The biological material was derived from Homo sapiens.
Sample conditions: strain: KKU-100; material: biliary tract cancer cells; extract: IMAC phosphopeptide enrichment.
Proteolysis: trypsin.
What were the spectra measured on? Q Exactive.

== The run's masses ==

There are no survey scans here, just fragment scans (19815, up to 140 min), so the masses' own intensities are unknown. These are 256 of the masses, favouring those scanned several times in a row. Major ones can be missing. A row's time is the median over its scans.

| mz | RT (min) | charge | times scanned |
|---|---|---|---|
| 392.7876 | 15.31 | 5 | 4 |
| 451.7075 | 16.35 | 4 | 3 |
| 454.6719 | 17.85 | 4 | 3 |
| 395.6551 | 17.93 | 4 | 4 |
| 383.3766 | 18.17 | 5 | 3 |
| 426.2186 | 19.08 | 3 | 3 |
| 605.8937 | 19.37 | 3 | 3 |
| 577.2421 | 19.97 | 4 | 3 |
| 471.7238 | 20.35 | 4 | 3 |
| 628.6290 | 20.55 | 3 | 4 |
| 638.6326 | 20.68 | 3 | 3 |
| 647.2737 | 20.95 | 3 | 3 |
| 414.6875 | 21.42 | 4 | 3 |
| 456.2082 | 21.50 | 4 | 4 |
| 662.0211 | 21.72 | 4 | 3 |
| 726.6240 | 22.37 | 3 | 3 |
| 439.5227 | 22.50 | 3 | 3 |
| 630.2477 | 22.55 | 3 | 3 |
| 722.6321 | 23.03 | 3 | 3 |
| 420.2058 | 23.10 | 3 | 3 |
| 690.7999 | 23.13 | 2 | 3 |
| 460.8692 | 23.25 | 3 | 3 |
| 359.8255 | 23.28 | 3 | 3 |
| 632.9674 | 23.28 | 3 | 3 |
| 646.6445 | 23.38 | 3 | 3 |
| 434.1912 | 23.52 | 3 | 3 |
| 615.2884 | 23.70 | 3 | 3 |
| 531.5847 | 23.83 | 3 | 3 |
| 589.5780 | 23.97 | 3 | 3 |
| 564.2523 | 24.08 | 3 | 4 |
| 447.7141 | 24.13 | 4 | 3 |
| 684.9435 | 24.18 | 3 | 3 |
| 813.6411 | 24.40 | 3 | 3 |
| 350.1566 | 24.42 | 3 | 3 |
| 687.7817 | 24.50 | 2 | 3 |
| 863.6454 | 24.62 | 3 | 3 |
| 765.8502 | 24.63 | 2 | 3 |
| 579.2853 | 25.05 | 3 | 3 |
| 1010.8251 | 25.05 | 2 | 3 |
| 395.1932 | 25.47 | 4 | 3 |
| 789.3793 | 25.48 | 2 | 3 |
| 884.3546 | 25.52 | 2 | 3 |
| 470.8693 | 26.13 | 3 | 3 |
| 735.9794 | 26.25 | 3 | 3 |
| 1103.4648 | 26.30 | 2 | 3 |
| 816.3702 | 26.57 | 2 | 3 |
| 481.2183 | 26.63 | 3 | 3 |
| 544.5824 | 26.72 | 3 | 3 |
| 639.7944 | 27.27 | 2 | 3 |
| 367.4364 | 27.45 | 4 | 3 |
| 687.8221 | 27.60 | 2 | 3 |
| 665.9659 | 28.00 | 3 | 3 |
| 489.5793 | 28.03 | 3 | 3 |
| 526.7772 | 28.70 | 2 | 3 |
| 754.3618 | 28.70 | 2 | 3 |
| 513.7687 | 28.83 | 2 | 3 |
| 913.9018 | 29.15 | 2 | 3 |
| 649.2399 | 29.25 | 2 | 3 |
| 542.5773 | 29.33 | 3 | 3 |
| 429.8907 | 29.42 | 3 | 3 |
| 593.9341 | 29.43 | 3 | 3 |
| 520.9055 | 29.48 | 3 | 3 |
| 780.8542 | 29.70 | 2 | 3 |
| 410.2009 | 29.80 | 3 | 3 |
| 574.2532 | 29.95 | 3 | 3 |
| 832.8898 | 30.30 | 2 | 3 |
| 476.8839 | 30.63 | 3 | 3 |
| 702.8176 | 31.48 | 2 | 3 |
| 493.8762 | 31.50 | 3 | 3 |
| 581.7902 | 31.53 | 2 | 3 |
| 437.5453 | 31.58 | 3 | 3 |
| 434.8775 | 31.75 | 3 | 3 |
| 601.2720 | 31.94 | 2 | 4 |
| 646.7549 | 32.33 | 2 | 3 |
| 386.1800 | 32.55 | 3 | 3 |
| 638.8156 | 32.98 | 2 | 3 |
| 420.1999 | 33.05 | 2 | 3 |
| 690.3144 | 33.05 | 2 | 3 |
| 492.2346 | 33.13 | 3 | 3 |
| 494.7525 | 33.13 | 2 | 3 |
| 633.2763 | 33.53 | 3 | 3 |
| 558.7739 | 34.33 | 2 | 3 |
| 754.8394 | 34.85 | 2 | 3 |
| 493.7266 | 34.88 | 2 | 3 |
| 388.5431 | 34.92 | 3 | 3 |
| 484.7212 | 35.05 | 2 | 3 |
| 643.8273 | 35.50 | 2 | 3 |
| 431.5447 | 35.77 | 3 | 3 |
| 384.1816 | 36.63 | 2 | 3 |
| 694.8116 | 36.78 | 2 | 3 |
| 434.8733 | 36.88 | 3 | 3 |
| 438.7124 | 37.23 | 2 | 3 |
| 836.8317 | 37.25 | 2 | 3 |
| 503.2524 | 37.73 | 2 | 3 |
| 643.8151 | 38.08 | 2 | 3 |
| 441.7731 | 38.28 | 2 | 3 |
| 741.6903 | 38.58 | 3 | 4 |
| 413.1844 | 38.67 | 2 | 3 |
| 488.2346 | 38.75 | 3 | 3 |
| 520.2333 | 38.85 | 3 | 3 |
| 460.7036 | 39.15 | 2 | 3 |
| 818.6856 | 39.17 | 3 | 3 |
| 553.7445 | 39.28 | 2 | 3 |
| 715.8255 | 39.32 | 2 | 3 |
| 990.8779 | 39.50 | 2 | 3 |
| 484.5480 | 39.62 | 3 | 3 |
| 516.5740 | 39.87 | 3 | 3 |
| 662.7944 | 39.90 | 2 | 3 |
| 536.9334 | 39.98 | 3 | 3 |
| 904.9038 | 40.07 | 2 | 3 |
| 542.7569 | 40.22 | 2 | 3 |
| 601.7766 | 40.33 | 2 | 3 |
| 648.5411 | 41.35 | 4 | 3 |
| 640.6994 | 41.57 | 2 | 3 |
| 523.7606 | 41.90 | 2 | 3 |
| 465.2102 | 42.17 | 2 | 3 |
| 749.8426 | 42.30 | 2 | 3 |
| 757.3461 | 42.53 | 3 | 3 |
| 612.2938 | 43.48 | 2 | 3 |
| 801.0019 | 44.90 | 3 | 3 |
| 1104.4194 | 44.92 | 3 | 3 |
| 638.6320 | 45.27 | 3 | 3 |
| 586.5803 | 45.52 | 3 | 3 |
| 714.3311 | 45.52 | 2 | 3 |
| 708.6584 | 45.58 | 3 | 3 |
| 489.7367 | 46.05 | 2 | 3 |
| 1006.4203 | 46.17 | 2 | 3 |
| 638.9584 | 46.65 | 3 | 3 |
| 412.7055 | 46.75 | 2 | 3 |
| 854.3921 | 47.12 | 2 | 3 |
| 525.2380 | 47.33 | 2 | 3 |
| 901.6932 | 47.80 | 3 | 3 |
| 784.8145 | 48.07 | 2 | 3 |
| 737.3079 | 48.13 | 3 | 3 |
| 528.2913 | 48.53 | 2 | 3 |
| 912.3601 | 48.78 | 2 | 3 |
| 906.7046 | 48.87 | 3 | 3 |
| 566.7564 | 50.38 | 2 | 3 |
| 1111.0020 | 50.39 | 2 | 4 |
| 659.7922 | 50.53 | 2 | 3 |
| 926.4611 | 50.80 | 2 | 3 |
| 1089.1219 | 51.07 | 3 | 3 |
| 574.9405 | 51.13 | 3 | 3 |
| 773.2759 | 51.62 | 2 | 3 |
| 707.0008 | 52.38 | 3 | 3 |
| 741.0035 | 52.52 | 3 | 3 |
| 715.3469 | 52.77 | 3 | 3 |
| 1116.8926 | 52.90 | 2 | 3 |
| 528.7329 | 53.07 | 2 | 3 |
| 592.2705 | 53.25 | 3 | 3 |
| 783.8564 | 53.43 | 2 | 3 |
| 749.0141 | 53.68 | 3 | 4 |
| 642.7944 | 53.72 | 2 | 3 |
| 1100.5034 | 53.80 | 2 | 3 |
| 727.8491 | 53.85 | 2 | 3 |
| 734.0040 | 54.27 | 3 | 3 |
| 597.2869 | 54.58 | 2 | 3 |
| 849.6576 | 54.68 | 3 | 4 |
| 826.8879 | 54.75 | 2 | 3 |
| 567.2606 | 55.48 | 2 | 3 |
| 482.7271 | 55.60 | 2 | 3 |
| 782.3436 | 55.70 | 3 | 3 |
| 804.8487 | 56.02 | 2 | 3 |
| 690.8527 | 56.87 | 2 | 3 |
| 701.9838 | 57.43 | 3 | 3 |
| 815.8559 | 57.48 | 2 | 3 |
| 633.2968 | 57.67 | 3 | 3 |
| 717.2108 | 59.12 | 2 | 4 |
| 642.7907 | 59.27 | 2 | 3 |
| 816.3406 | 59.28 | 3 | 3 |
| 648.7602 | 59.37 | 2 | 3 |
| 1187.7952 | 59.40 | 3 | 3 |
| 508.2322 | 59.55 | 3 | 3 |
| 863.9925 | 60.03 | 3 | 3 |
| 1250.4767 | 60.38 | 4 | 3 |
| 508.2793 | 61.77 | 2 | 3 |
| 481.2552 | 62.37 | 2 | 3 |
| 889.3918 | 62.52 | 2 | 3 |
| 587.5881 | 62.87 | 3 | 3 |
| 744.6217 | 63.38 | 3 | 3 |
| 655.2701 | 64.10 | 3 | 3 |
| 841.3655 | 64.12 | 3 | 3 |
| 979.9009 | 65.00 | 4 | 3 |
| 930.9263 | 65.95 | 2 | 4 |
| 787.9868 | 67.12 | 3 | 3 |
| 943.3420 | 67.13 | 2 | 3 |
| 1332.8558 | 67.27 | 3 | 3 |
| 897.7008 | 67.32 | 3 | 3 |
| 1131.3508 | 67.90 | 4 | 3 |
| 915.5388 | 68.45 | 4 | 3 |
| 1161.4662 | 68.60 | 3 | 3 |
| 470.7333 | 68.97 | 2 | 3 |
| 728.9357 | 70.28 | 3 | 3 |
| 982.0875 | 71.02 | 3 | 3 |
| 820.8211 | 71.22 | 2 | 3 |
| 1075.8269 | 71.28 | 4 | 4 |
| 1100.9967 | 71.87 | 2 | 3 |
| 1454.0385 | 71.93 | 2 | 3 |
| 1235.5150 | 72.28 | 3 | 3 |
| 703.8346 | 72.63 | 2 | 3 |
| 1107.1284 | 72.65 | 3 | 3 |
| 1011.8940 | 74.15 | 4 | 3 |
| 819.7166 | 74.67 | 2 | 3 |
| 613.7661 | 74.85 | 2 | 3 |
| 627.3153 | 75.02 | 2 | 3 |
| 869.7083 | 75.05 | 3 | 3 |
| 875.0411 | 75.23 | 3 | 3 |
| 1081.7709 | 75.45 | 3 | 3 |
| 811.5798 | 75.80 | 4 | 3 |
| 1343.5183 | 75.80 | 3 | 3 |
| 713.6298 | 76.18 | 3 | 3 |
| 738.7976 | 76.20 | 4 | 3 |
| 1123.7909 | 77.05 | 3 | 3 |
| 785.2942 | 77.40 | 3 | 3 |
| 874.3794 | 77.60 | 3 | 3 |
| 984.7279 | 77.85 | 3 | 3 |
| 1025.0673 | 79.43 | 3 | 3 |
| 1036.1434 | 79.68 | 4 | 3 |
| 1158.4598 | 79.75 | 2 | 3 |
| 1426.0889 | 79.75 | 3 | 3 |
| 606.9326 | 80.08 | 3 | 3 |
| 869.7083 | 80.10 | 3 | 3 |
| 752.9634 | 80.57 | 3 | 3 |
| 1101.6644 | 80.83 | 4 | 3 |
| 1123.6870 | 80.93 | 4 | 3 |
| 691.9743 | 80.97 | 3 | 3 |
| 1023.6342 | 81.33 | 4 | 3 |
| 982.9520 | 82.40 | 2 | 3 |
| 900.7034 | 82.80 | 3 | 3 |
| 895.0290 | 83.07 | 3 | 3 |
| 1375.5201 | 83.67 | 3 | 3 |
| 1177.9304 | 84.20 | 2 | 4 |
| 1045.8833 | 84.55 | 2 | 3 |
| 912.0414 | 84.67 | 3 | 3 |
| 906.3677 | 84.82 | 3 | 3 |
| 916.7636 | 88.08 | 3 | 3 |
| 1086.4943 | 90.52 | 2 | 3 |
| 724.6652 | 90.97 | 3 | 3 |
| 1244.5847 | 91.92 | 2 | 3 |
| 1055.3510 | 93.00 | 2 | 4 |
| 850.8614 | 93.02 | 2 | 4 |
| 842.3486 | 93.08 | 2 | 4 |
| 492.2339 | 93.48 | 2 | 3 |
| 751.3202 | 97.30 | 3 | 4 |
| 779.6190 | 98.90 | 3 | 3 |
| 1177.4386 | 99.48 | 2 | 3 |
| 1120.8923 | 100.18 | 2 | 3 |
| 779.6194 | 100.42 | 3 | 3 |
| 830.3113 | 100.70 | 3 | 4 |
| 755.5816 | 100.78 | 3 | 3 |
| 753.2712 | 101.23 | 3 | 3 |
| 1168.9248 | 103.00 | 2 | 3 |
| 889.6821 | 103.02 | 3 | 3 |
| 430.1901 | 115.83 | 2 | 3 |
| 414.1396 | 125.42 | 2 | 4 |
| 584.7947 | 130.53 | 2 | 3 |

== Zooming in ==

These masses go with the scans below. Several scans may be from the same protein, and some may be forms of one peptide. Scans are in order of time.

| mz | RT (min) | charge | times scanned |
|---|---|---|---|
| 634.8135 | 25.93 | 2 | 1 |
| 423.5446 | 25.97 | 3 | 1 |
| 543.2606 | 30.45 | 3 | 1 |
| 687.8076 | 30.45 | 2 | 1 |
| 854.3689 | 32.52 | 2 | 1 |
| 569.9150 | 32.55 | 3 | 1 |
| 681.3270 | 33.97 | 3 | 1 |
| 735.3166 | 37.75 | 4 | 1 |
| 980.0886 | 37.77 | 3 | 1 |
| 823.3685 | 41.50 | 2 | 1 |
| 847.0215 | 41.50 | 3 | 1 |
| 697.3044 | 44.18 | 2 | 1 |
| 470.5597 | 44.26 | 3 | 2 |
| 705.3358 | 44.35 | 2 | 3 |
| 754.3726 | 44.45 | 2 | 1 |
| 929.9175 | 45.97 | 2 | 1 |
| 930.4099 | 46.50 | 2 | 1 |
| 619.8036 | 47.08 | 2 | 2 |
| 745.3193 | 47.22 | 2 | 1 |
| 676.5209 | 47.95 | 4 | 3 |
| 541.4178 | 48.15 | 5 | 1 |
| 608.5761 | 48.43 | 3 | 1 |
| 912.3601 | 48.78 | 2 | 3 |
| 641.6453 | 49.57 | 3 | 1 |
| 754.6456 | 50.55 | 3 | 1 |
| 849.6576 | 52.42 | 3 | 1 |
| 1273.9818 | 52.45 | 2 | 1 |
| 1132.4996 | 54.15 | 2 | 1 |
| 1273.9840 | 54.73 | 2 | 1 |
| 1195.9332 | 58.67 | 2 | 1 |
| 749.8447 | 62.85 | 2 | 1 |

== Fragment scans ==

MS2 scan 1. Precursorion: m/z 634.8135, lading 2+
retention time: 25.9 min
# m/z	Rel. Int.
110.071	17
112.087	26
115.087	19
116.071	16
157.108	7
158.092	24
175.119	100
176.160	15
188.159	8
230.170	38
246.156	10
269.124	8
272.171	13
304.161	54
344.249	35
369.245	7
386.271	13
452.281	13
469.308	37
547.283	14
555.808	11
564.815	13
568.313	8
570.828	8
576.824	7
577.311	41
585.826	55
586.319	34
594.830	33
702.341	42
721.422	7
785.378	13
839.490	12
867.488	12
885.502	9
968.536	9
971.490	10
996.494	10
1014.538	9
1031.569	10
First choice: [TMT6plex]-RT[Phospho]PTAEER, 0.99
Source protein: Alpha-ketoglutarate-dependent dioxygenase FTO (FTO, Q9C0B1)
Fragment annotation: 175.12 [y1], 585.83 [parent-H3PO4²⁺], 304.16 [y2], 702.34 [y6], 230.17 [cleaved tag], 469.31 [b2-H3PO4], 112.09 [imm(R-NH3)], 158.09 [y1-NH3], 386.27 [b1], 785.38 [y7-H3PO4], 867.49 [b6-H3PO4], 157.11 [y1-H2O]

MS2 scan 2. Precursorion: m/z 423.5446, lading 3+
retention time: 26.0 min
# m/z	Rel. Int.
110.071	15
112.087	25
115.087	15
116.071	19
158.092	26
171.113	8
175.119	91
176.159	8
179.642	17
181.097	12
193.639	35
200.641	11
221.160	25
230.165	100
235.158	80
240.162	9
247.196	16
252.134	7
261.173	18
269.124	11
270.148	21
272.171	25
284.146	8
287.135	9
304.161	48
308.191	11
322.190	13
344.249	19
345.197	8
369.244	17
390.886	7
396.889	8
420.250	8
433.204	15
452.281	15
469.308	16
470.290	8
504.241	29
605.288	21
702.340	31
The same neutral mass as scan 1, in a different charge state and at about the same time. Recurring here: that scan's y1, y2 and y6.
First choice: [TMT6plex]-RT[Phospho]PTAEER, 0.99
Source protein: Alpha-ketoglutarate-dependent dioxygenase FTO (FTO, Q9C0B1)
Fragment annotation: 175.12 [y1], 235.16 [b2-H3PO4²⁺], 304.16 [y2], 193.64 [b1²⁺], 702.34 [y6], 504.24 [y4], 158.09 [y1-NH3], 112.09 [imm(R-NH3)], 605.29 [y5], 469.31 [b2-H3PO4], 433.20 [y3], 287.14 [y2-NH3], 284.15 [b2²⁺], 390.89 [parent-H3PO4³⁺]

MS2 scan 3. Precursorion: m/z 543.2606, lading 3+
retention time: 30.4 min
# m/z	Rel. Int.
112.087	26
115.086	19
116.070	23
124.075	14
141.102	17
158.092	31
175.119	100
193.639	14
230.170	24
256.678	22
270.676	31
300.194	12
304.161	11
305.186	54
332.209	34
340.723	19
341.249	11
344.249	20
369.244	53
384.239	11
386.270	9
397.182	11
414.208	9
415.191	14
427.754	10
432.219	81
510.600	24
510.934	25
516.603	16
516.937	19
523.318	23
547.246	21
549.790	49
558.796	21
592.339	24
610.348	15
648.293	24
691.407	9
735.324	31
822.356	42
First choice: [TMT6plex]-RPGS[Phospho]VSSTDQER, 0.99
Source protein: Probable E3 ubiquitin-protein ligase IRF2BPL (IRF2BPL, Q9H1B7)
Fragment annotation: 175.12 [y1], 432.22 [y3], 305.19 [b4-H3PO4²⁺], 549.79 [b9-H3PO4²⁺], 822.36 [y7], 270.68 [b3²⁺], 158.09 [y1-NH3], 735.32 [y6], 112.09 [imm(R-NH3)], 510.93 [parent-H3PO4³⁺ M+1], 648.29 [y5], 230.17 [cleaved tag], 510.60 [parent-H3PO4³⁺], 523.32 [b3-NH3], 547.25 [y4], 415.19 [y3-NH3], 193.64 [b1²⁺], 304.16 [y2], 386.27 [b1], 414.21 [y3-H2O]

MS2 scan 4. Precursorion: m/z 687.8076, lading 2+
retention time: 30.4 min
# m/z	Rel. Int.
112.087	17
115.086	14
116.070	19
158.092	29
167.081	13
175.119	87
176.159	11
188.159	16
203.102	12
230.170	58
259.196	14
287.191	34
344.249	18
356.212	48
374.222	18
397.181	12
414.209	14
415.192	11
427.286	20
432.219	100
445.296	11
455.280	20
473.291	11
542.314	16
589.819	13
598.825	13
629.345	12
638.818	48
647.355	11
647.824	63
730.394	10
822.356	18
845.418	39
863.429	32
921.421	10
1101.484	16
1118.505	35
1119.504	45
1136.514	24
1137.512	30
Compared with scan 3, this peptide measures about 253.16 Da lighter. Shared peaks include that scan's y1, y3 and y7.
First choice: [TMT6plex]-GS[Phospho]VSSTDQER, 0.95
Source protein: Probable E3 ubiquitin-protein ligase IRF2BPL (IRF2BPL, Q9H1B7)
Fragment annotation: 432.22 [y3], 175.12 [y1], 230.17 [cleaved tag], 356.21 [b2-H3PO4], 638.82 [parent-H3PO4²⁺], 845.42 [b7-H3PO4], 287.19 [b1], 158.09 [y1-NH3], 455.28 [b3-H3PO4], 822.36 [y7], 112.09 [imm(R-NH3)], 542.31 [b4-H3PO4], 414.21 [y3-H2O], 259.20 [a1], 629.35 [b5-H3PO4], 415.19 [y3-NH3], 730.39 [b6-H3PO4], 921.42 [y8]

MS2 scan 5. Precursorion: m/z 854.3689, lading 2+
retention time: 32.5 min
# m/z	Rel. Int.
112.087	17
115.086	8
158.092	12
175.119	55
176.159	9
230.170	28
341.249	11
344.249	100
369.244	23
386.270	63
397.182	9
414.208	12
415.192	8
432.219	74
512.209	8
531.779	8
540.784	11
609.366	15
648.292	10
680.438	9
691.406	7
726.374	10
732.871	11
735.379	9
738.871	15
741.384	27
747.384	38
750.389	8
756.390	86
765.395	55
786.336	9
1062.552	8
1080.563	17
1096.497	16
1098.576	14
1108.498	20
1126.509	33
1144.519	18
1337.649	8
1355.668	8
First choice: [TMT6plex]-RPGS[Phospho]VSS[Phospho]TDQER, 0.45; [TMT6plex]-RPGS[Phospho]VS[Phospho]STDQER, 0.15; [TMT6plex]-RPGSVS[Phospho]S[Phospho]TDQER, 0.15; [TMT6plex]-RPGS[Phospho]VSST[Phospho]DQER, 0.05
Source protein: Probable E3 ubiquitin-protein ligase IRF2BPL (IRF2BPL, Q9H1B7)
Fragment annotation (top candidate): 432.22 [y3], 386.27 [b1], 175.12 [y1], 230.17 [cleaved tag], 112.09 [imm(R-NH3)], 609.37 [b4-H3PO4], 414.21 [y3-H2O], 158.09 [y1-NH3], 648.29 [y5], 415.19 [y3-NH3]

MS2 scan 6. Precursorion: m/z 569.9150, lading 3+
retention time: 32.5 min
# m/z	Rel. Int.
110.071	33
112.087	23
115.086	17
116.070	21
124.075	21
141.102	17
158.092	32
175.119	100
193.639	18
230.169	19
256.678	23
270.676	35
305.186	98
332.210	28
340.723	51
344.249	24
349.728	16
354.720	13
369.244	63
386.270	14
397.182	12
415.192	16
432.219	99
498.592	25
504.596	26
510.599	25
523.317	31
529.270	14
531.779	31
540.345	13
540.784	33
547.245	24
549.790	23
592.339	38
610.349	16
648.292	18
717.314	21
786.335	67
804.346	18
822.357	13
Relative to scan 3, this peptide measures about 79.96 Da heavier. Recurring here: scan 3's b1, b1²⁺, b3²⁺, y1, y3, y4 and y5.
First choice: [TMT6plex]-RPGS[Phospho]VSS[Phospho]TDQER, 0.85; [TMT6plex]-RPGS[Phospho]VS[Phospho]STDQER, 0.10
Source protein: Probable E3 ubiquitin-protein ligase IRF2BPL (IRF2BPL, Q9H1B7)
Fragment annotation (top candidate): 175.12 [y1], 432.22 [y3], 305.19 [b4-H3PO4²⁺], 270.68 [b3²⁺], 158.09 [y1-NH3], 523.32 [b3-NH3], 547.25 [y4], 112.09 [imm(R-NH3)], 717.31 [y6-H3PO4], 230.17 [cleaved tag], 804.35 [y7-H3PO4], 648.29 [y5], 193.64 [b1²⁺], 415.19 [y3-NH3], 386.27 [b1], 540.35 [b3], 354.72 [b5-H3PO4²⁺]

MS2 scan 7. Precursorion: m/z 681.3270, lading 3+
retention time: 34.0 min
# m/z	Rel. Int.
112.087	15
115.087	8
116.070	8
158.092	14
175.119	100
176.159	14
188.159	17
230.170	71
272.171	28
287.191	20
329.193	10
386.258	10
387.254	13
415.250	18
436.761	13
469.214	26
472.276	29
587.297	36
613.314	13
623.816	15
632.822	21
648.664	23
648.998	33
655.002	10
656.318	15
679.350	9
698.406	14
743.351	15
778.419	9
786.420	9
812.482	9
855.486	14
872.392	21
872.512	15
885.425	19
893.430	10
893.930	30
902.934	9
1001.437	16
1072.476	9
First choice: [TMT6plex]-GQGDSS[Phospho]EEAPK[TMT6plex]QDR, 0.55; [TMT6plex]-GQGDS[Phospho]SEEAPK[TMT6plex]QDR, 0.40
Source protein: Sushi domain-containing protein 5 (SUSD5, O60279)
Fragment annotation (top candidate): 175.12 [y1], 230.17 [cleaved tag], 587.30 [b4], 649.00 [parent-H3PO4³⁺ M+1], 472.28 [b3], 648.66 [parent-H3PO4³⁺], 872.39 [b7-H3PO4], 287.19 [b1], 415.25 [b2], 1001.44 [b8-H3PO4], 656.32 [b5-H2O], 872.51 [y5], 112.09 [imm(R-NH3)], 743.35 [b6-H3PO4], 698.41 [internal PK[TMT6plex]QD], 158.09 [y1-NH3], 855.49 [y5-NH3], 387.25 [a2], 436.76 [y5²⁺], 679.35 [y10-H3PO4²⁺], 1072.48 [b9-H3PO4]

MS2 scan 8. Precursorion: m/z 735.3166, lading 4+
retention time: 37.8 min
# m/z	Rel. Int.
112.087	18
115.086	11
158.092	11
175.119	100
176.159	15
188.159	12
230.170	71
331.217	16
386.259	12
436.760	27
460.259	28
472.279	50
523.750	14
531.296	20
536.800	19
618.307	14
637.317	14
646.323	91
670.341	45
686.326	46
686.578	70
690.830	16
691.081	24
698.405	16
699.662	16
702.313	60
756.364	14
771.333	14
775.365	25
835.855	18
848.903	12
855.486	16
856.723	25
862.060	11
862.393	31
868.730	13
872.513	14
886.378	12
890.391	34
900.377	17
First choice: [TMT6plex]-TEADEDRGQGDS[Phospho]S[Phospho]EEAPK[TMT6plex]QDR, 0.99
Source protein: Sushi domain-containing protein 5 (SUSD5, O60279)
Fragment annotation: 175.12 [y1], 646.32 [b4], 230.17 [cleaved tag], 702.31 [b11²⁺], 472.28 [y6²⁺], 890.39 [b6], 862.39 [a6], 460.26 [b2], 436.76 [y5²⁺], 775.37 [b5], 531.30 [b3], 536.80 [y7²⁺], 112.09 [imm(R-NH3)], 331.22 [b1], 698.41 [internal PK[TMT6plex]QD], 855.49 [y5-NH3], 872.51 [y5], 523.75 [b7²⁺], 158.09 [y1-NH3]

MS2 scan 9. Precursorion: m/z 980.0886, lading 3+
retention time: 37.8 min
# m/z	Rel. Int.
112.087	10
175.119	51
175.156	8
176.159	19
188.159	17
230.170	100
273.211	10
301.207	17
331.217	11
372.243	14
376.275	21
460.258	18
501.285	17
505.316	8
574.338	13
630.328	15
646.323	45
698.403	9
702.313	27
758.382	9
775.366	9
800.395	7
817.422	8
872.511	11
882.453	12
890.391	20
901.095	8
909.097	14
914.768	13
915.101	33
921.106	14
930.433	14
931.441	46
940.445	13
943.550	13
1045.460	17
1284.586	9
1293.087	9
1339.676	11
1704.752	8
The same neutral mass as scan 8, at another charge and at about the same time. The peaks in common include scan 8's b1, b2, b4, b5, b6, b11²⁺, y1 and y5.
First choice: [TMT6plex]-TEADEDRGQGDS[Phospho]S[Phospho]EEAPK[TMT6plex]QDR, 0.90
Source protein: Sushi domain-containing protein 5 (SUSD5, O60279)
Fragment annotation: 230.17 [cleaved tag], 175.12 [y1], 646.32 [b4], 702.31 [b11²⁺], 890.39 [b6], 460.26 [b2], 943.55 [y6], 331.22 [b1], 872.51 [y5], 112.09 [imm(R-NH3)], 775.37 [b5], 698.40 [internal PK[TMT6plex]QD]

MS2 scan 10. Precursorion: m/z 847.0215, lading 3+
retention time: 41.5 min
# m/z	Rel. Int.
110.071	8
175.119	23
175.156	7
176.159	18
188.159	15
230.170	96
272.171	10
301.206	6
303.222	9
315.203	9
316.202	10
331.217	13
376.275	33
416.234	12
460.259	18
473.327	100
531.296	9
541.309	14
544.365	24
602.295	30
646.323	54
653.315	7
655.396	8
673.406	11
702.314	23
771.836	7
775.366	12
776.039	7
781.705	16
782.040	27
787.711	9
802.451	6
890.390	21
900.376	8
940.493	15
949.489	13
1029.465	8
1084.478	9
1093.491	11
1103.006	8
Against scan 8, this peptide measures about 399.19 Da lighter. Shared peaks include that scan's b1, b2, b3, b4, b5, b6 and b11²⁺. Shifted by that mass: scan 8's y5 to 473.33 (y2 here).
First choice: [TMT6plex]-TEADEDRGQGDS[Phospho]S[Phospho]EEAPK[TMT6plex], 0.90
Source protein: Sushi domain-containing protein 5 (SUSD5, O60279)
Fragment annotation: 473.33 [y2], 230.17 [cleaved tag], 646.32 [b4], 376.28 [y1], 544.37 [y3], 702.31 [b11²⁺], 890.39 [b6], 460.26 [b2], 331.22 [b1], 775.37 [b5], 673.41 [y4], 303.22 [a1], 531.30 [b3], 655.40 [y4-H2O], 1029.47 [b7-NH3], 802.45 [y5]

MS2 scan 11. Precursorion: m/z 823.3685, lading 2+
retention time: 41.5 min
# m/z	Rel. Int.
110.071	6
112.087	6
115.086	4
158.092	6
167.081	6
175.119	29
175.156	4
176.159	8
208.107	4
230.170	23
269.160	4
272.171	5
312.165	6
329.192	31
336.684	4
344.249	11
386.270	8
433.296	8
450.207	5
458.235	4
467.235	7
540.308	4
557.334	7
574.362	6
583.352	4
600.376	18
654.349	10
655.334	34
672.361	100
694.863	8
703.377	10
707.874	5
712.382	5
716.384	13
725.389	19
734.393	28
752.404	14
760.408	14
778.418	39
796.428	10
First choice: [TMT6plex]-RGNDPLTS[Phospho]S[Phospho]PGR, 0.45; [TMT6plex]-RGNDPLT[Phospho]SS[Phospho]PGR, 0.40; [TMT6plex]-RGNDPLT[Phospho]S[Phospho]SPGR, 0.05
Source protein: DNA replication licensing factor MCM2 (MCM2, P49736)
Fragment annotation (top candidate): 672.36 [b4], 655.33 [b4-NH3], 329.19 [y3], 175.12 [y1], 230.17 [cleaved tag], 654.35 [b4-H2O], 386.27 [b1], 557.33 [b3], 158.09 [y1-NH3], 312.17 [y3-NH3], 112.09 [imm(R-NH3)], 540.31 [b3-NH3]

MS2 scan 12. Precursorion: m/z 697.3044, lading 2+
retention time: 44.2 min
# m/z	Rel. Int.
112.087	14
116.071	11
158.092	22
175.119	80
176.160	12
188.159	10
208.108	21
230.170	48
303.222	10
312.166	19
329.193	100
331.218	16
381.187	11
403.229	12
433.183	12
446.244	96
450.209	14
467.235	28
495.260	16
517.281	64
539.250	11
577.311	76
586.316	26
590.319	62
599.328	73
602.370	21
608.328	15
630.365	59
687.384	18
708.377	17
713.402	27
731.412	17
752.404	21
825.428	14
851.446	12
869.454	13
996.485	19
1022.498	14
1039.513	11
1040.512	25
First choice: [TMT6plex]-TDALTS[Phospho]S[Phospho]PGR, 0.85; [TMT6plex]-TDALT[Phospho]SS[Phospho]PGR, 0.10
Source protein: DNA replication licensing factor MCM2 (MCM2, P49736)
Fragment annotation (top candidate): 329.19 [y3], 446.24 [b2], 175.12 [y1], 517.28 [b3], 630.37 [b4], 230.17 [cleaved tag], 713.40 [b5-H2O], 158.09 [y1-NH3], 602.37 [a4], 312.17 [y3-NH3], 731.41 [b5], 331.22 [b1], 112.09 [imm(R-NH3)], 303.22 [a1]

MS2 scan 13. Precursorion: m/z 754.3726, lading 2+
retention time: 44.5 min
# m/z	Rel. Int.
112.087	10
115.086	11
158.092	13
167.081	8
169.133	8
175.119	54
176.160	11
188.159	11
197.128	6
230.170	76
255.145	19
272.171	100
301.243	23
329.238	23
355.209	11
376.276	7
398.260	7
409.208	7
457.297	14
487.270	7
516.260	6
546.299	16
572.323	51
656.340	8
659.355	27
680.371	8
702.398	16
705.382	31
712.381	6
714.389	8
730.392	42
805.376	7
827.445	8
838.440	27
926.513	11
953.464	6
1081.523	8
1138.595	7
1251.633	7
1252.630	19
First choice: [TMT6plex]-VQDSAPVET[Phospho]PR, 0.99
Source protein: Heme oxygenase 1 (HMOX1, P09601)
Fragment annotation: 272.17 [y2], 230.17 [cleaved tag], 175.12 [y1], 572.32 [b3], 730.39 [b5], 705.38 [parent-H3PO4²⁺], 838.44 [y8-H3PO4], 659.36 [b4], 329.24 [b1], 301.24 [a1], 255.15 [y2-NH3], 702.40 [a5], 457.30 [b2], 158.09 [y1-NH3], 355.21 [y3-H3PO4], 926.51 [b7], 112.09 [imm(R-NH3)], 680.37 [y6-H3PO4], 169.13 [internal PV-CO], 827.45 [b6], 1081.52 [y10-H3PO4], 1138.60 [b9-H3PO4], 953.46 [y9-H3PO4], 197.13 [internal PV], 712.38 [b5-H2O]

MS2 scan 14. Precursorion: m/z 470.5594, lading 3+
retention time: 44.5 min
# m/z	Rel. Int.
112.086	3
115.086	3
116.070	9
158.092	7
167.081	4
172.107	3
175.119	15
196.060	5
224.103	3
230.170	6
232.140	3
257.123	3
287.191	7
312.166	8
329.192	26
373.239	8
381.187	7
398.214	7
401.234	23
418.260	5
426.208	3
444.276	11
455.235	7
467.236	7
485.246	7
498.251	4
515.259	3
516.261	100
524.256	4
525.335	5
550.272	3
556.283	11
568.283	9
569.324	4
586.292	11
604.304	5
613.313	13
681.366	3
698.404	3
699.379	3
First choice: [TMT6plex]-GNDPLTSS[Phospho]PGR, 0.95; [TMT6plex]-GNDPLTS[Phospho]SPGR, 0.05
Source protein: DNA replication licensing factor MCM2 (MCM2, P49736)
Fragment annotation (top candidate): 516.26 [b3], 329.19 [y3], 401.23 [b2], 175.12 [y1], 613.31 [b4], 586.29 [y6-H3PO4], 373.24 [a2], 312.17 [y3-NH3], 485.25 [y5-H3PO4], 287.19 [b1], 398.21 [y4-H3PO4], 158.09 [y1-NH3], 230.17 [cleaved tag], 498.25 [b3-H2O], 232.14 [y2], 699.38 [y7-H3PO4], 112.09 [imm(R-NH3)]

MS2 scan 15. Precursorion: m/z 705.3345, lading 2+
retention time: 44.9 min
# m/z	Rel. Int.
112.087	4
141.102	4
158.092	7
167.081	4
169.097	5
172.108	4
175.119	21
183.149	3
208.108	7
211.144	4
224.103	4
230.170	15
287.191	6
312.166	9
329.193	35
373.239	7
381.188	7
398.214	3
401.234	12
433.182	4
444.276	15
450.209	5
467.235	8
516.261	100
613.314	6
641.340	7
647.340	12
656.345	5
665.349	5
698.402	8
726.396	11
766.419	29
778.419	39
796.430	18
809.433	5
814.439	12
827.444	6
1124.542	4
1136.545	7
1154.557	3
The same neutral mass as scan 14, at another charge and at about the same time. Recurring here: that scan's b1, b2, b3, b4, y1 and y3.
First choice: [TMT6plex]-GNDPLTSS[Phospho]PGR, 0.95
Source protein: DNA replication licensing factor MCM2 (MCM2, P49736)
Fragment annotation: 516.26 [b3], 329.19 [y3], 175.12 [y1], 796.43 [y8-H3PO4], 230.17 [cleaved tag], 401.23 [b2], 726.40 [b5], 312.17 [y3-NH3], 698.40 [a5], 158.09 [y1-NH3], 373.24 [a2], 287.19 [b1], 827.44 [b6], 613.31 [b4], 656.35 [parent-H3PO4²⁺], 809.43 [b6-H2O], 112.09 [imm(R-NH3)], 211.14 [internal PL], 183.15 [internal PL-CO], 398.21 [y4-H3PO4]

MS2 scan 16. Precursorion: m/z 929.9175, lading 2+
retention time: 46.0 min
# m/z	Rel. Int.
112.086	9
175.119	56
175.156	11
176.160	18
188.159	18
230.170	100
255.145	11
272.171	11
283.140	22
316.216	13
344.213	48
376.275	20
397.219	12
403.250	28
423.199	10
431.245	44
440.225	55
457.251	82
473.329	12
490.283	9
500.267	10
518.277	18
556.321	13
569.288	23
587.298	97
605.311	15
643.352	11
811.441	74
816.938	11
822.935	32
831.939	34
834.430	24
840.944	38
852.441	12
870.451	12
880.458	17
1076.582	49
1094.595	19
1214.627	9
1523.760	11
First choice: [TMT6plex]-NSSS[Phospho]PVS[Phospho]PASVPGQR, 0.98
Source protein: Probable E3 ubiquitin-protein ligase IRF2BPL (IRF2BPL, Q9H1B7)
Fragment annotation: 230.17 [cleaved tag], 587.30 [b4-H3PO4], 457.25 [y4], 811.44 [y8], 175.12 [y1], 440.23 [y4-NH3], 1076.58 [y11-H3PO4], 344.21 [b1], 431.25 [b2], 403.25 [a2], 283.14 [internal PGQ], 518.28 [b3], 880.46 [y9-H3PO4], 316.22 [a1], 556.32 [y5], 397.22 [y8-H2O²⁺], 643.35 [y6], 500.27 [b3-H2O], 490.28 [a3], 112.09 [imm(R-NH3)]

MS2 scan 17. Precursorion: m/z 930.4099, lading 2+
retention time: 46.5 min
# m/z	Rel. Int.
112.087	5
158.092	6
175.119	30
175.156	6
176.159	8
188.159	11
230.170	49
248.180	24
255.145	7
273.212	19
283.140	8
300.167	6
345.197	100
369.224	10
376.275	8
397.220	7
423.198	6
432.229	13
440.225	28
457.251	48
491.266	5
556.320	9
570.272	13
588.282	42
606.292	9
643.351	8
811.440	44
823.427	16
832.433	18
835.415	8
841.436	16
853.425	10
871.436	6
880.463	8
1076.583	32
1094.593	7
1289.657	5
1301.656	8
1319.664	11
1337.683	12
Against scan 16, this peptide measures about 0.98 Da heavier. Recurring here: that scan's y1, y4, y5, y6 and y8. Shifted by that mass: scan 16's b1 to 345.20.
First choice: [TMT6plex]-N[Deamidated]S[Phospho]S[Phospho]SPVSPASVPGQR, 0.75
Source protein: Probable E3 ubiquitin-protein ligase IRF2BPL (IRF2BPL, Q9H1B7), if the peptide is right
Fragment annotation: 345.20 [b1], 230.17 [cleaved tag], 457.25 [y4], 811.44 [y8], 1076.58 [y11-H2O], 175.12 [y1], 440.23 [y4-NH3], 556.32 [y5], 643.35 [y6], 283.14 [internal PGQ], 880.46 [y9-H2O], 1094.59 [y11], 397.22 [y8-H2O²⁺], 158.09 [y1-NH3], 112.09 [imm(R-NH3)]

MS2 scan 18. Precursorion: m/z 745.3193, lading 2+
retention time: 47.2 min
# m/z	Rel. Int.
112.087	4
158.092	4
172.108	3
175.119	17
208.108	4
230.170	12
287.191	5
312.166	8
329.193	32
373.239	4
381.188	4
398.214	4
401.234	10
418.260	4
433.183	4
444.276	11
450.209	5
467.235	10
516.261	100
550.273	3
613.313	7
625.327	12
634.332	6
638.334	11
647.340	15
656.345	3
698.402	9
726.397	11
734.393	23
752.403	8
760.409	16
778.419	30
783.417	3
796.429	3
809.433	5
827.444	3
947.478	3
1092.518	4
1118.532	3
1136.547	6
Compared with scan 14, this peptide measures about 79.97 Da heavier. Recurring here: scan 14's b1, b2, b3, b4, y1 and y3.
First choice: [TMT6plex]-GNDPLTS[Phospho]S[Phospho]PGR, 0.85; [TMT6plex]-GNDPLT[Phospho]SS[Phospho]PGR, 0.10
Source protein: DNA replication licensing factor MCM2 (MCM2, P49736)
Fragment annotation (top candidate): 516.26 [b3], 329.19 [y3], 175.12 [y1], 230.17 [cleaved tag], 726.40 [b5], 401.23 [b2], 698.40 [a5], 312.17 [y3-NH3], 613.31 [b4], 809.43 [b6-H2O], 287.19 [b1], 158.09 [y1-NH3], 373.24 [a2], 112.09 [imm(R-NH3)], 398.21 [y4-H3PO4], 827.44 [b6]

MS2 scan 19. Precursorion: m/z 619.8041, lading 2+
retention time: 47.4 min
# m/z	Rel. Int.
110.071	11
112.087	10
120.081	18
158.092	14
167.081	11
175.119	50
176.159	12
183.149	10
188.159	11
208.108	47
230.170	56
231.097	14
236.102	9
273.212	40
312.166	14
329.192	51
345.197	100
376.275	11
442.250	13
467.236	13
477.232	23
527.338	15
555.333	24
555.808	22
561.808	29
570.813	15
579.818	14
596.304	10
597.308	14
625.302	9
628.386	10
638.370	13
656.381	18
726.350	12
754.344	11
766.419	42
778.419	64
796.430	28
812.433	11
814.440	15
Relative to scan 15, this peptide measures about 171.06 Da lighter. Recurring here: scan 15's y1 and y3. Shifted by that mass: scan 15's b3 to 345.20 (b1 here), b4 to 442.25 (b2 here), b5 to 555.33 (b3 here), b6 to 656.38 (b4 here).
First choice: [TMT6plex]-DPLTSS[Phospho]PGR, 0.85; [TMT6plex]-DPLTS[Phospho]SPGR, 0.10
Source protein: DNA replication licensing factor MCM2 (MCM2, P49736)
Fragment annotation (top candidate): 345.20 [b1], 230.17 [cleaved tag], 329.19 [y3], 175.12 [y1], 796.43 [y8-H3PO4], 555.33 [b3], 656.38 [b4], 527.34 [a3], 570.81 [parent-H3PO4²⁺], 158.09 [y1-NH3], 312.17 [y3-NH3], 442.25 [b2], 638.37 [b4-H2O], 812.43 [b6-H3PO4], 112.09 [imm(R-NH3)], 628.39 [a4]

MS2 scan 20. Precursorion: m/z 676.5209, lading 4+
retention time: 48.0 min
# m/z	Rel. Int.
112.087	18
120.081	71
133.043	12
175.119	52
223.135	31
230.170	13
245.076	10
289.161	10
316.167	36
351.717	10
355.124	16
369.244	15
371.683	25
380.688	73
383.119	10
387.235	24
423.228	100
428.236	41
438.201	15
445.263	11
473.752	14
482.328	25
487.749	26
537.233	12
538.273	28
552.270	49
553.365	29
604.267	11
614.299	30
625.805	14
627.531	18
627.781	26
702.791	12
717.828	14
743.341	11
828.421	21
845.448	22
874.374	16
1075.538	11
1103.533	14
First choice: [TMT6plex]-RIAC[Carbamidomethyl]DEEFS[Phospho]DS[Phospho]EDEGEGGRR, 0.99
Source protein: Histone deacetylase 2 (HDAC2, Q92769)
Fragment annotation: 423.23 [b5²⁺], 380.69 [y7²⁺], 120.08 [imm(F)], 175.12 [y1], 552.27 [b7²⁺], 428.24 [y4-NH3], 316.17 [y6²⁺], 223.14 [y4²⁺], 614.30 [y6-NH3], 553.37 [b3-NH3], 487.75 [b6²⁺], 482.33 [b2-NH3], 371.68 [y7-H2O²⁺], 845.45 [b5], 828.42 [b5-NH3], 112.09 [imm(R-NH3)], 438.20 [y8²⁺], 717.83 [b10-H3PO4²⁺], 625.81 [b8²⁺], 1103.53 [b7], 230.17 [cleaved tag], 133.04 [imm(C(cam))], 537.23 [y10-H3PO4²⁺], 743.34 [y7-NH3], 1075.54 [a7], 445.26 [y4], 245.08 [internal DE]

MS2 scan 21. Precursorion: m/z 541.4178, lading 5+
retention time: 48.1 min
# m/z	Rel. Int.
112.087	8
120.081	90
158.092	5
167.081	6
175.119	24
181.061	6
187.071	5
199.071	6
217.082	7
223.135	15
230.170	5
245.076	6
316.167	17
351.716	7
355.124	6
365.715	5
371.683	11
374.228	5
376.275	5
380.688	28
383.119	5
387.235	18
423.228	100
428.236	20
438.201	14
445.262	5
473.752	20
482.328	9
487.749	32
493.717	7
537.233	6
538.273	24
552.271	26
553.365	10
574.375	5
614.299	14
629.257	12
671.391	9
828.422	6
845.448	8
The same neutral mass as scan 20, in a different charge state and at about the same time. Recurring here: scan 20's b6²⁺, b7²⁺, y1, y4, y4²⁺, y6²⁺, y7²⁺ and y8²⁺.
First choice: [TMT6plex]-RIAC[Carbamidomethyl]DEEFS[Phospho]DS[Phospho]EDEGEGGRR, 0.99
Source protein: Histone deacetylase 2 (HDAC2, Q92769)
Fragment annotation: 423.23 [b5²⁺], 120.08 [imm(F)], 487.75 [b6²⁺], 380.69 [y7²⁺], 552.27 [b7²⁺], 175.12 [y1], 428.24 [y4-NH3], 316.17 [y6²⁺], 223.14 [y4²⁺], 438.20 [y8²⁺], 614.30 [y6-NH3], 371.68 [y7-H2O²⁺], 553.37 [b3-NH3], 482.33 [b2-NH3], 845.45 [b5], 112.09 [imm(R-NH3)], 217.08 [internal DE-CO], 493.72 [y9-H2O²⁺], 245.08 [internal DE], 537.23 [y10-H3PO4²⁺], 828.42 [b5-NH3], 365.72 [b4²⁺], 445.26 [y4], 230.17 [cleaved tag], 187.07 [internal EG], 158.09 [y1-NH3]

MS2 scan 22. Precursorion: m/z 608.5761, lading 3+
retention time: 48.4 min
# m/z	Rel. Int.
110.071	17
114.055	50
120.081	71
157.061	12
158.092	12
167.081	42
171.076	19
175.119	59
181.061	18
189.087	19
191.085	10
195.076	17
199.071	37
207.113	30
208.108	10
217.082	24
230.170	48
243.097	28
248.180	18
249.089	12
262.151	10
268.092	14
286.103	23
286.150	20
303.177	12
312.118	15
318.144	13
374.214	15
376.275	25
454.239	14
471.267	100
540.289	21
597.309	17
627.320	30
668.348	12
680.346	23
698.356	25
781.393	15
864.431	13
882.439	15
First choice: [Acetyl]-AESSESFTM[Oxidation]ASS[Phospho]PAQR, 0.95; [Acetyl]-AESSESFTM[Oxidation]AS[Phospho]SPAQR, 0.05
Source protein: DNA replication licensing factor MCM2 (MCM2, P49736)
Fragment annotation (top candidate): 471.27 [y4], 120.08 [imm(F)], 175.12 [y1], 114.06 [b1], 199.07 [internal ES-H2O], 627.32 [y6-H3PO4], 243.10 [b2], 698.36 [y7-H3PO4], 217.08 [internal ES], 540.29 [y5-H3PO4], 286.15 [y2-NH3], 189.09 [internal ES-CO], 374.21 [y3], 312.12 [b3-H2O], 454.24 [y4-NH3], 249.09 [internal TM[Oxidation]], 303.18 [y2], 158.09 [y1-NH3]

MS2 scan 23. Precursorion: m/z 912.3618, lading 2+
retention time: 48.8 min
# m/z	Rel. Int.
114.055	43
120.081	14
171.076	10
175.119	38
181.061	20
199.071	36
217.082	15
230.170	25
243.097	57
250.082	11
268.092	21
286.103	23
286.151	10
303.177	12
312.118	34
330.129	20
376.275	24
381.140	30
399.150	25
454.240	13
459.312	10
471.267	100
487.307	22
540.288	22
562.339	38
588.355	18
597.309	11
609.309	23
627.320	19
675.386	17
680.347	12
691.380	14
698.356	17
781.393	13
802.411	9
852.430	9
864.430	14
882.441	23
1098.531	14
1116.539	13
Same neutral mass as scan 22, at another charge and at about the same time. The peaks in common include that scan's b1, b2, y1, y2 and y4.
First choice: [Acetyl]-AESSESFTM[Oxidation]ASS[Phospho]PAQR, 0.95
Source protein: DNA replication licensing factor MCM2 (MCM2, P49736)
Fragment annotation: 471.27 [y4], 243.10 [b2], 114.06 [b1], 175.12 [y1], 199.07 [internal ES-H2O], 312.12 [b3-H2O], 399.15 [b4-H2O], 540.29 [y5-H3PO4], 330.13 [b3], 627.32 [y6-H3PO4], 698.36 [y7-H3PO4], 217.08 [internal ES], 120.08 [imm(F)], 454.24 [y4-NH3], 303.18 [y2], 286.15 [y2-NH3]

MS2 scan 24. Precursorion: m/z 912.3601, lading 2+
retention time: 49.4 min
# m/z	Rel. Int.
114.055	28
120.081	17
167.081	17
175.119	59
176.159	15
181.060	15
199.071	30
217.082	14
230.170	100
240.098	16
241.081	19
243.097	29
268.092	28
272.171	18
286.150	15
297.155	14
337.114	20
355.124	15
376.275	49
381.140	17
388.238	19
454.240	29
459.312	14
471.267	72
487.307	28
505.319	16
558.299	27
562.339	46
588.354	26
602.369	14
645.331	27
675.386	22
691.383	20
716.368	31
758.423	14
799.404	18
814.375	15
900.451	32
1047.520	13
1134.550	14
Same neutral mass as scan 22, in a different charge state. A modification may sit on another residue here, which would move the fragments between the two sites. Shared peaks include scan 22's b1, b2, y1 and y4.
First choice: [Acetyl]-AESSES[Phospho]FTM[Oxidation]ASSPAQR, 0.50; [Acetyl]-AESSESFT[Phospho]M[Oxidation]ASSPAQR, 0.20; [Acetyl]-AESS[Phospho]ESFTM[Oxidation]ASSPAQR, 0.15
Source protein: DNA replication licensing factor MCM2 (MCM2, P49736)
Fragment annotation (top candidate): 471.27 [y4], 175.12 [y1], 900.45 [y9-CH4SO], 716.37 [y7], 243.10 [b2], 454.24 [y4-NH3], 114.06 [b1], 645.33 [y6], 558.30 [y5], 799.40 [y8-CH4SO], 120.08 [imm(F)], 286.15 [y2-NH3], 297.16 [internal PAQ], 1047.52 [y10-CH4SO]

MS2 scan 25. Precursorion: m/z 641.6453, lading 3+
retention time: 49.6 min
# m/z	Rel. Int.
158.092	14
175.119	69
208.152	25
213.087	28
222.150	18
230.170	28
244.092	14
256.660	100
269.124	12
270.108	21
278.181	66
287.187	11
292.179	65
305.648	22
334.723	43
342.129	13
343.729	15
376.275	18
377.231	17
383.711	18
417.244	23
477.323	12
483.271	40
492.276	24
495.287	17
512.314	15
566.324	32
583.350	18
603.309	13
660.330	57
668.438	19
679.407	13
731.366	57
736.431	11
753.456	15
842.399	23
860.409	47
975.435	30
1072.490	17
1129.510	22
First choice: [TMT6plex]-RGS[Phospho]ALGPDEAGGELER, 0.99
Source protein: Liprin-alpha-3 (PPFIA3, O75145)
Fragment annotation: 256.66 [b3-H3PO4²⁺], 175.12 [y1], 292.18 [b4-H3PO4²⁺], 660.33 [y6], 731.37 [y7], 860.41 [y8], 483.27 [b8-H3PO4²⁺], 975.44 [y9], 230.17 [cleaved tag], 213.09 [internal PD], 842.40 [y8-H2O], 417.24 [y3], 305.65 [b3²⁺], 1129.51 [y11], 270.11 [internal GPD], 583.35 [b4-H3PO4], 222.15 [b2²⁺], 1072.49 [y10], 377.23 [b6-H3PO4²⁺], 512.31 [b3-H3PO4], 753.46 [b6-H3PO4], 158.09 [y1-NH3], 244.09 [internal GGE], 603.31 [y5], 342.13 [internal PDE]

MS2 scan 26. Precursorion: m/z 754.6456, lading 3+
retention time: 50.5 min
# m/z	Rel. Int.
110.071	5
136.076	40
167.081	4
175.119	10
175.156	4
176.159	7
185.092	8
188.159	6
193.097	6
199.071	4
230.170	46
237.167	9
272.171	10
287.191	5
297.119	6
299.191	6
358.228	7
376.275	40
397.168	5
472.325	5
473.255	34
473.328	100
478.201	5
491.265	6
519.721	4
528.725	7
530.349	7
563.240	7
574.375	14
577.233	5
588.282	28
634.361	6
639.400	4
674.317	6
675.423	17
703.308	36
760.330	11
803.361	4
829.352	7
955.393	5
First choice: no confident match

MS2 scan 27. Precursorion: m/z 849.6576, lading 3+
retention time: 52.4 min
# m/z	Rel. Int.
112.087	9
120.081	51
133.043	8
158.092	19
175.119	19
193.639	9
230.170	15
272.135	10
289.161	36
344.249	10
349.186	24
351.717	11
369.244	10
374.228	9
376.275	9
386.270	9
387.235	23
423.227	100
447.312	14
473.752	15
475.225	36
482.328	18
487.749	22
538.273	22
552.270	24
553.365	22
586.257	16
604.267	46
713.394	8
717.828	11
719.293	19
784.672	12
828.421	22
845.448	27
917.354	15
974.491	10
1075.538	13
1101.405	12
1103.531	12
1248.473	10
Compared with scan 21, this peptide measures about 156.10 Da lighter. The peaks in common include scan 21's b5, b5²⁺, b6²⁺, b7²⁺ and y1. Moved by the same mass: scan 21's y4 to 289.16 (y3 here).
First choice: [TMT6plex]-RIAC[Carbamidomethyl]DEEFS[Phospho]DS[Phospho]EDEGEGGR, 0.99
Source protein: Histone deacetylase 2 (HDAC2, Q92769)
Fragment annotation: 423.23 [b5²⁺], 120.08 [imm(F)], 604.27 [y6], 289.16 [y3], 475.23 [y5], 845.45 [b5], 552.27 [b7²⁺], 487.75 [b6²⁺], 828.42 [b5-NH3], 553.37 [b3-NH3], 158.09 [y1-NH3], 719.29 [y7], 175.12 [y1], 482.33 [b2-NH3], 586.26 [y6-H2O], 917.35 [y9-H3PO4], 230.17 [cleaved tag], 1075.54 [a7], 1103.53 [b7], 717.83 [b10-H3PO4²⁺], 272.14 [y3-NH3], 974.49 [b6], 386.27 [b1], 112.09 [imm(R-NH3)], 193.64 [b1²⁺], 713.39 [b4-NH3], 133.04 [imm(C(cam))]

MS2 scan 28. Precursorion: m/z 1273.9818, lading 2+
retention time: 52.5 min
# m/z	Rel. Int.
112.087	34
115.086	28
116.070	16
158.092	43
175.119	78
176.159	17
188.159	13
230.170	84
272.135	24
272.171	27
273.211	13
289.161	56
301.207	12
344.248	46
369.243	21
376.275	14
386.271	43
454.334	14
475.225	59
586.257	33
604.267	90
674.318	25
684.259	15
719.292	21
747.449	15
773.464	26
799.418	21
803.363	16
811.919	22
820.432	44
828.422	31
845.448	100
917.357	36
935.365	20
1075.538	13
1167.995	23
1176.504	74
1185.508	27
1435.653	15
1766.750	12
Same neutral mass as scan 27, in a different charge state and at about the same time. The peaks in common include that scan's b1, b5, y1, y3, y5, y6 and y7.
First choice: [TMT6plex]-RIAC[Carbamidomethyl]DEEFS[Phospho]DS[Phospho]EDEGEGGR, 0.90
Source protein: Histone deacetylase 2 (HDAC2, Q92769)
Fragment annotation: 845.45 [b5], 604.27 [y6], 230.17 [cleaved tag], 175.12 [y1], 475.23 [y5], 289.16 [y3], 158.09 [y1-NH3], 386.27 [b1], 917.36 [y9-H3PO4], 112.09 [imm(R-NH3)], 586.26 [y6-H2O], 828.42 [b5-NH3], 272.14 [y3-NH3], 719.29 [y7]

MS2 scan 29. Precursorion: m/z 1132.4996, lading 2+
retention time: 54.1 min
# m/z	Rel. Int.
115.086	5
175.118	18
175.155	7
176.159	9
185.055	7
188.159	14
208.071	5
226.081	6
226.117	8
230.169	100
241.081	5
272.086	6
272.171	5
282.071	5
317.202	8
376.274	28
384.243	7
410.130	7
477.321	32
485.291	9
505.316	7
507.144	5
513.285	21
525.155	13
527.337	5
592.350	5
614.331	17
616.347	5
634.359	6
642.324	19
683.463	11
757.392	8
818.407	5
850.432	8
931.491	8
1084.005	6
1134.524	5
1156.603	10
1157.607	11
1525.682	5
First choice: [TMT6plex]-PGEEPS[Phospho]EYTDEEDTK[TMT6plex], 0.45; [TMT6plex]-PGEEPSEY[Phospho]TDEEDTK[TMT6plex], 0.35; [TMT6plex]-PGEEPSEYT[Phospho]DEEDTK[TMT6plex], 0.20
Source protein: Membrane-associated progesterone receptor component 2 (PGRMC2, O15173)
Fragment annotation (top candidate): 230.17 [cleaved tag], 477.32 [y2], 376.27 [y1], 513.29 [b3], 642.32 [b4], 614.33 [a4], 485.29 [a3], 850.43 [y5], 384.24 [b2], 592.35 [y3]

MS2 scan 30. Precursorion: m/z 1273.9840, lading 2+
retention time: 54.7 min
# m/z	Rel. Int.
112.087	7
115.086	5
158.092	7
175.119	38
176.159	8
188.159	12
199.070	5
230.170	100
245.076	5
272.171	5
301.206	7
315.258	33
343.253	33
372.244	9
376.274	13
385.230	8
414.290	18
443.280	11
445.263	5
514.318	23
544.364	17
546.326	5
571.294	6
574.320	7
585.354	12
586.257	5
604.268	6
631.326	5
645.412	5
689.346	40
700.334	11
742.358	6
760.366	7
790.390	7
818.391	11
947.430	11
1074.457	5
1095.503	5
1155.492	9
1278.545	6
Relative to scan 21, the neutral mass is about 156.10 Da lighter. The peaks in common include that scan's y1 and y4. Moved by the same mass: that scan's b5 to 689.35 (b4 here).
First choice: [TMT6plex]-IAC[Carbamidomethyl]DEEFS[Phospho]DS[Phospho]EDEGEGGRR, 0.99
Source protein: Histone deacetylase 2 (HDAC2, Q92769)
Fragment annotation: 230.17 [cleaved tag], 689.35 [b4], 175.12 [y1], 343.25 [b1], 315.26 [a1], 414.29 [b2], 947.43 [b6], 818.39 [b5], 790.39 [a5], 574.32 [b3], 158.09 [y1-NH3], 112.09 [imm(R-NH3)], 760.37 [y7], 742.36 [y7-H2O], 1278.55 [b9-H3PO4], 445.26 [y4], 245.08 [internal DE], 631.33 [y6], 546.33 [a3]

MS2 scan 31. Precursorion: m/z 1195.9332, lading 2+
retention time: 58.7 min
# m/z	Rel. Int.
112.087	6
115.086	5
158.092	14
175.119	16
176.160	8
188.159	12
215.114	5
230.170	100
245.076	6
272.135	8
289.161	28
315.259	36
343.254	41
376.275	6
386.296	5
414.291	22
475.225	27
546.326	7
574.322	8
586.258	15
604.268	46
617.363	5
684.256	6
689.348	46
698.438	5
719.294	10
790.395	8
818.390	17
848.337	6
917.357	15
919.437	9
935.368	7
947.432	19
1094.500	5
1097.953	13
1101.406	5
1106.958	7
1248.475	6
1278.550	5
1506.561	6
Against scan 28, the neutral mass is about 156.10 Da lighter. The peaks in common include that scan's y1, y3, y5, y6 and y7. Shifted by that mass: scan 28's b5 to 689.35 (b4 here).
First choice: [TMT6plex]-IAC[Carbamidomethyl]DEEFS[Phospho]DS[Phospho]EDEGEGGR, 0.99
Source protein: Histone deacetylase 2 (HDAC2, Q92769)
Fragment annotation: 230.17 [cleaved tag], 604.27 [y6], 689.35 [b4], 343.25 [b1], 315.26 [a1], 289.16 [y3], 475.23 [y5], 414.29 [b2], 947.43 [b6], 818.39 [b5], 175.12 [y1], 586.26 [y6-H2O], 917.36 [y9-H3PO4], 158.09 [y1-NH3], 719.29 [y7], 919.44 [a6], 272.14 [y3-NH3], 790.40 [a5], 574.32 [b3], 546.33 [a3], 112.09 [imm(R-NH3)], 245.08 [internal DE], 848.34 [y8], 1278.55 [b9-H3PO4], 1094.50 [b7], 386.30 [a2], 215.11 [y2-NH3]

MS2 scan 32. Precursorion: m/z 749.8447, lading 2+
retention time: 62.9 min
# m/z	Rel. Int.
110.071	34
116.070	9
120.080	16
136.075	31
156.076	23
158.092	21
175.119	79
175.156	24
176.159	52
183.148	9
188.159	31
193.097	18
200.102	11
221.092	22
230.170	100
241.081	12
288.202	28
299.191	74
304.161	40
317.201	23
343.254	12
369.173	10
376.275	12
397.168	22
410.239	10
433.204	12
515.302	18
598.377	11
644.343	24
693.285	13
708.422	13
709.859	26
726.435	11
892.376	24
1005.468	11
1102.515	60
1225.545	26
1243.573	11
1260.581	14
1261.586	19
First choice: [TMT6plex]-S[Phospho]PLAQMEEER, 0.99
Source protein: Septin-7 (SEPTIN7, Q16181)
Fragment annotation: 230.17 [cleaved tag], 175.12 [y1], 1102.52 [y9], 304.16 [y2], 892.38 [y7], 397.17 [b1], 158.09 [y1-NH3], 693.29 [y5], 708.42 [b5-H3PO4], 433.20 [y3], 1005.47 [y8], 410.24 [internal PLAQ], 369.17 [a1]

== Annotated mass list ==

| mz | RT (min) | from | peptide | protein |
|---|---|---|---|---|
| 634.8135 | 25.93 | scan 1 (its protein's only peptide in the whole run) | [TMT6plex]-RT[Phospho]PTAEER | FTO (rests on one peptide) |
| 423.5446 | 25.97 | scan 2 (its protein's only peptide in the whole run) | [TMT6plex]-RT[Phospho]PTAEER | FTO (rests on one peptide) |
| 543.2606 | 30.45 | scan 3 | [TMT6plex]-RPGS[Phospho]VSSTDQER | IRF2BPL |
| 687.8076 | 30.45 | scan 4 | [TMT6plex]-GS[Phospho]VSSTDQER | IRF2BPL |
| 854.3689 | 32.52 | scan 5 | [TMT6plex]-RPGS[Phospho]VSS[Phospho]TDQER (site uncertain) | IRF2BPL |
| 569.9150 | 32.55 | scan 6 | [TMT6plex]-RPGS[Phospho]VSS[Phospho]TDQER (site uncertain) | IRF2BPL |
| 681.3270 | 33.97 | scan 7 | [TMT6plex]-GQGDSS[Phospho]EEAPK[TMT6plex]QDR (site uncertain) | SUSD5 |
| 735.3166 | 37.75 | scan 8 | [TMT6plex]-TEADEDRGQGDS[Phospho]S[Phospho]EEAPK[TMT6plex]QDR | SUSD5 |
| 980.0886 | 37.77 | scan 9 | [TMT6plex]-TEADEDRGQGDS[Phospho]S[Phospho]EEAPK[TMT6plex]QDR | SUSD5 |
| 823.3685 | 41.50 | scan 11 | [TMT6plex]-RGNDPLTS[Phospho]S[Phospho]PGR (site uncertain) | MCM2 |
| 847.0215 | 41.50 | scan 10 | [TMT6plex]-TEADEDRGQGDS[Phospho]S[Phospho]EEAPK[TMT6plex] | SUSD5 |
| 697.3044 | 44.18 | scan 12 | [TMT6plex]-TDALTS[Phospho]S[Phospho]PGR (site uncertain) | MCM2 |
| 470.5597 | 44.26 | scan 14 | [TMT6plex]-GNDPLTSS[Phospho]PGR (site uncertain) | MCM2 |
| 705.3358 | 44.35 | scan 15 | [TMT6plex]-GNDPLTSS[Phospho]PGR | MCM2 |
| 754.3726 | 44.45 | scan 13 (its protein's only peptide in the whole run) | [TMT6plex]-VQDSAPVET[Phospho]PR | HMOX1 (rests on one peptide) |
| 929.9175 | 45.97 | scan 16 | [TMT6plex]-NSSS[Phospho]PVS[Phospho]PASVPGQR | IRF2BPL |
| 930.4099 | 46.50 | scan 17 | [TMT6plex]-N[Deamidated]S[Phospho]S[Phospho]SPVSPASVPGQR (uncertain) | IRF2BPL, if the peptide is right |
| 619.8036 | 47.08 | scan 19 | [TMT6plex]-DPLTSS[Phospho]PGR (site uncertain) | MCM2 |
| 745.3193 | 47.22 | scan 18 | [TMT6plex]-GNDPLTS[Phospho]S[Phospho]PGR (site uncertain) | MCM2 |
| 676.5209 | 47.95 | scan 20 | [TMT6plex]-RIAC[Carbamidomethyl]DEEFS[Phospho]DS[Phospho]EDEGEGGRR | HDAC2 |
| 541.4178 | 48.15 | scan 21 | [TMT6plex]-RIAC[Carbamidomethyl]DEEFS[Phospho]DS[Phospho]EDEGEGGRR | HDAC2 |
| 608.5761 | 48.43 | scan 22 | [Acetyl]-AESSESFTM[Oxidation]ASS[Phospho]PAQR (site uncertain) | MCM2 |
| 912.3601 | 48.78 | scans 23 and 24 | [Acetyl]-AESSESFTM[Oxidation]ASS[Phospho]PAQR | MCM2 |
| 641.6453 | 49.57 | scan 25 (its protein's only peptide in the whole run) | [TMT6plex]-RGS[Phospho]ALGPDEAGGELER | PPFIA3 (rests on one peptide) |
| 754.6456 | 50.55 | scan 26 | unknown | - |
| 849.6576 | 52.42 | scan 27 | [TMT6plex]-RIAC[Carbamidomethyl]DEEFS[Phospho]DS[Phospho]EDEGEGGR | HDAC2 |
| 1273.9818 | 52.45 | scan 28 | [TMT6plex]-RIAC[Carbamidomethyl]DEEFS[Phospho]DS[Phospho]EDEGEGGR | HDAC2 |
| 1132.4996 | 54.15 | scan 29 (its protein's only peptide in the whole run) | [TMT6plex]-PGEEPS[Phospho]EYTDEEDTK[TMT6plex] (site uncertain) | PGRMC2 (rests on one peptide) |
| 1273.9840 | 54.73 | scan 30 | [TMT6plex]-IAC[Carbamidomethyl]DEEFS[Phospho]DS[Phospho]EDEGEGGRR | HDAC2 |
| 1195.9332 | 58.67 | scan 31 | [TMT6plex]-IAC[Carbamidomethyl]DEEFS[Phospho]DS[Phospho]EDEGEGGR | HDAC2 |
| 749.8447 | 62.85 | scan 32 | [TMT6plex]-S[Phospho]PLAQMEEER | SEPTIN7 |

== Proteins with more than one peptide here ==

- Scans 3, 4, 5, 6 and 16: 3 peptides of Probable E3 ubiquitin-protein ligase IRF2BPL (IRF2BPL, Q9H1B7). These scans cover residues 331-342 and 656-670 of its 796 residues. Scan 17 may belong here too.
- Scans 7, 8, 9 and 10: 3 peptides of Sushi domain-containing protein 5 (SUSD5, O60279). These scans cover residues 229-249 of its 629 residues.
- Scans 11, 12, 14, 15, 18, 19, 22, 23 and 24: 5 peptides of DNA replication licensing factor MCM2 (MCM2, P49736). These scans cover residues 2-17, 19-30 and 35-44 of its 904 residues.
- Scans 20, 21, 27, 28, 30 and 31: 4 peptides of Histone deacetylase 2 (HDAC2, Q92769). These scans cover residues 414-433 of its 488 residues.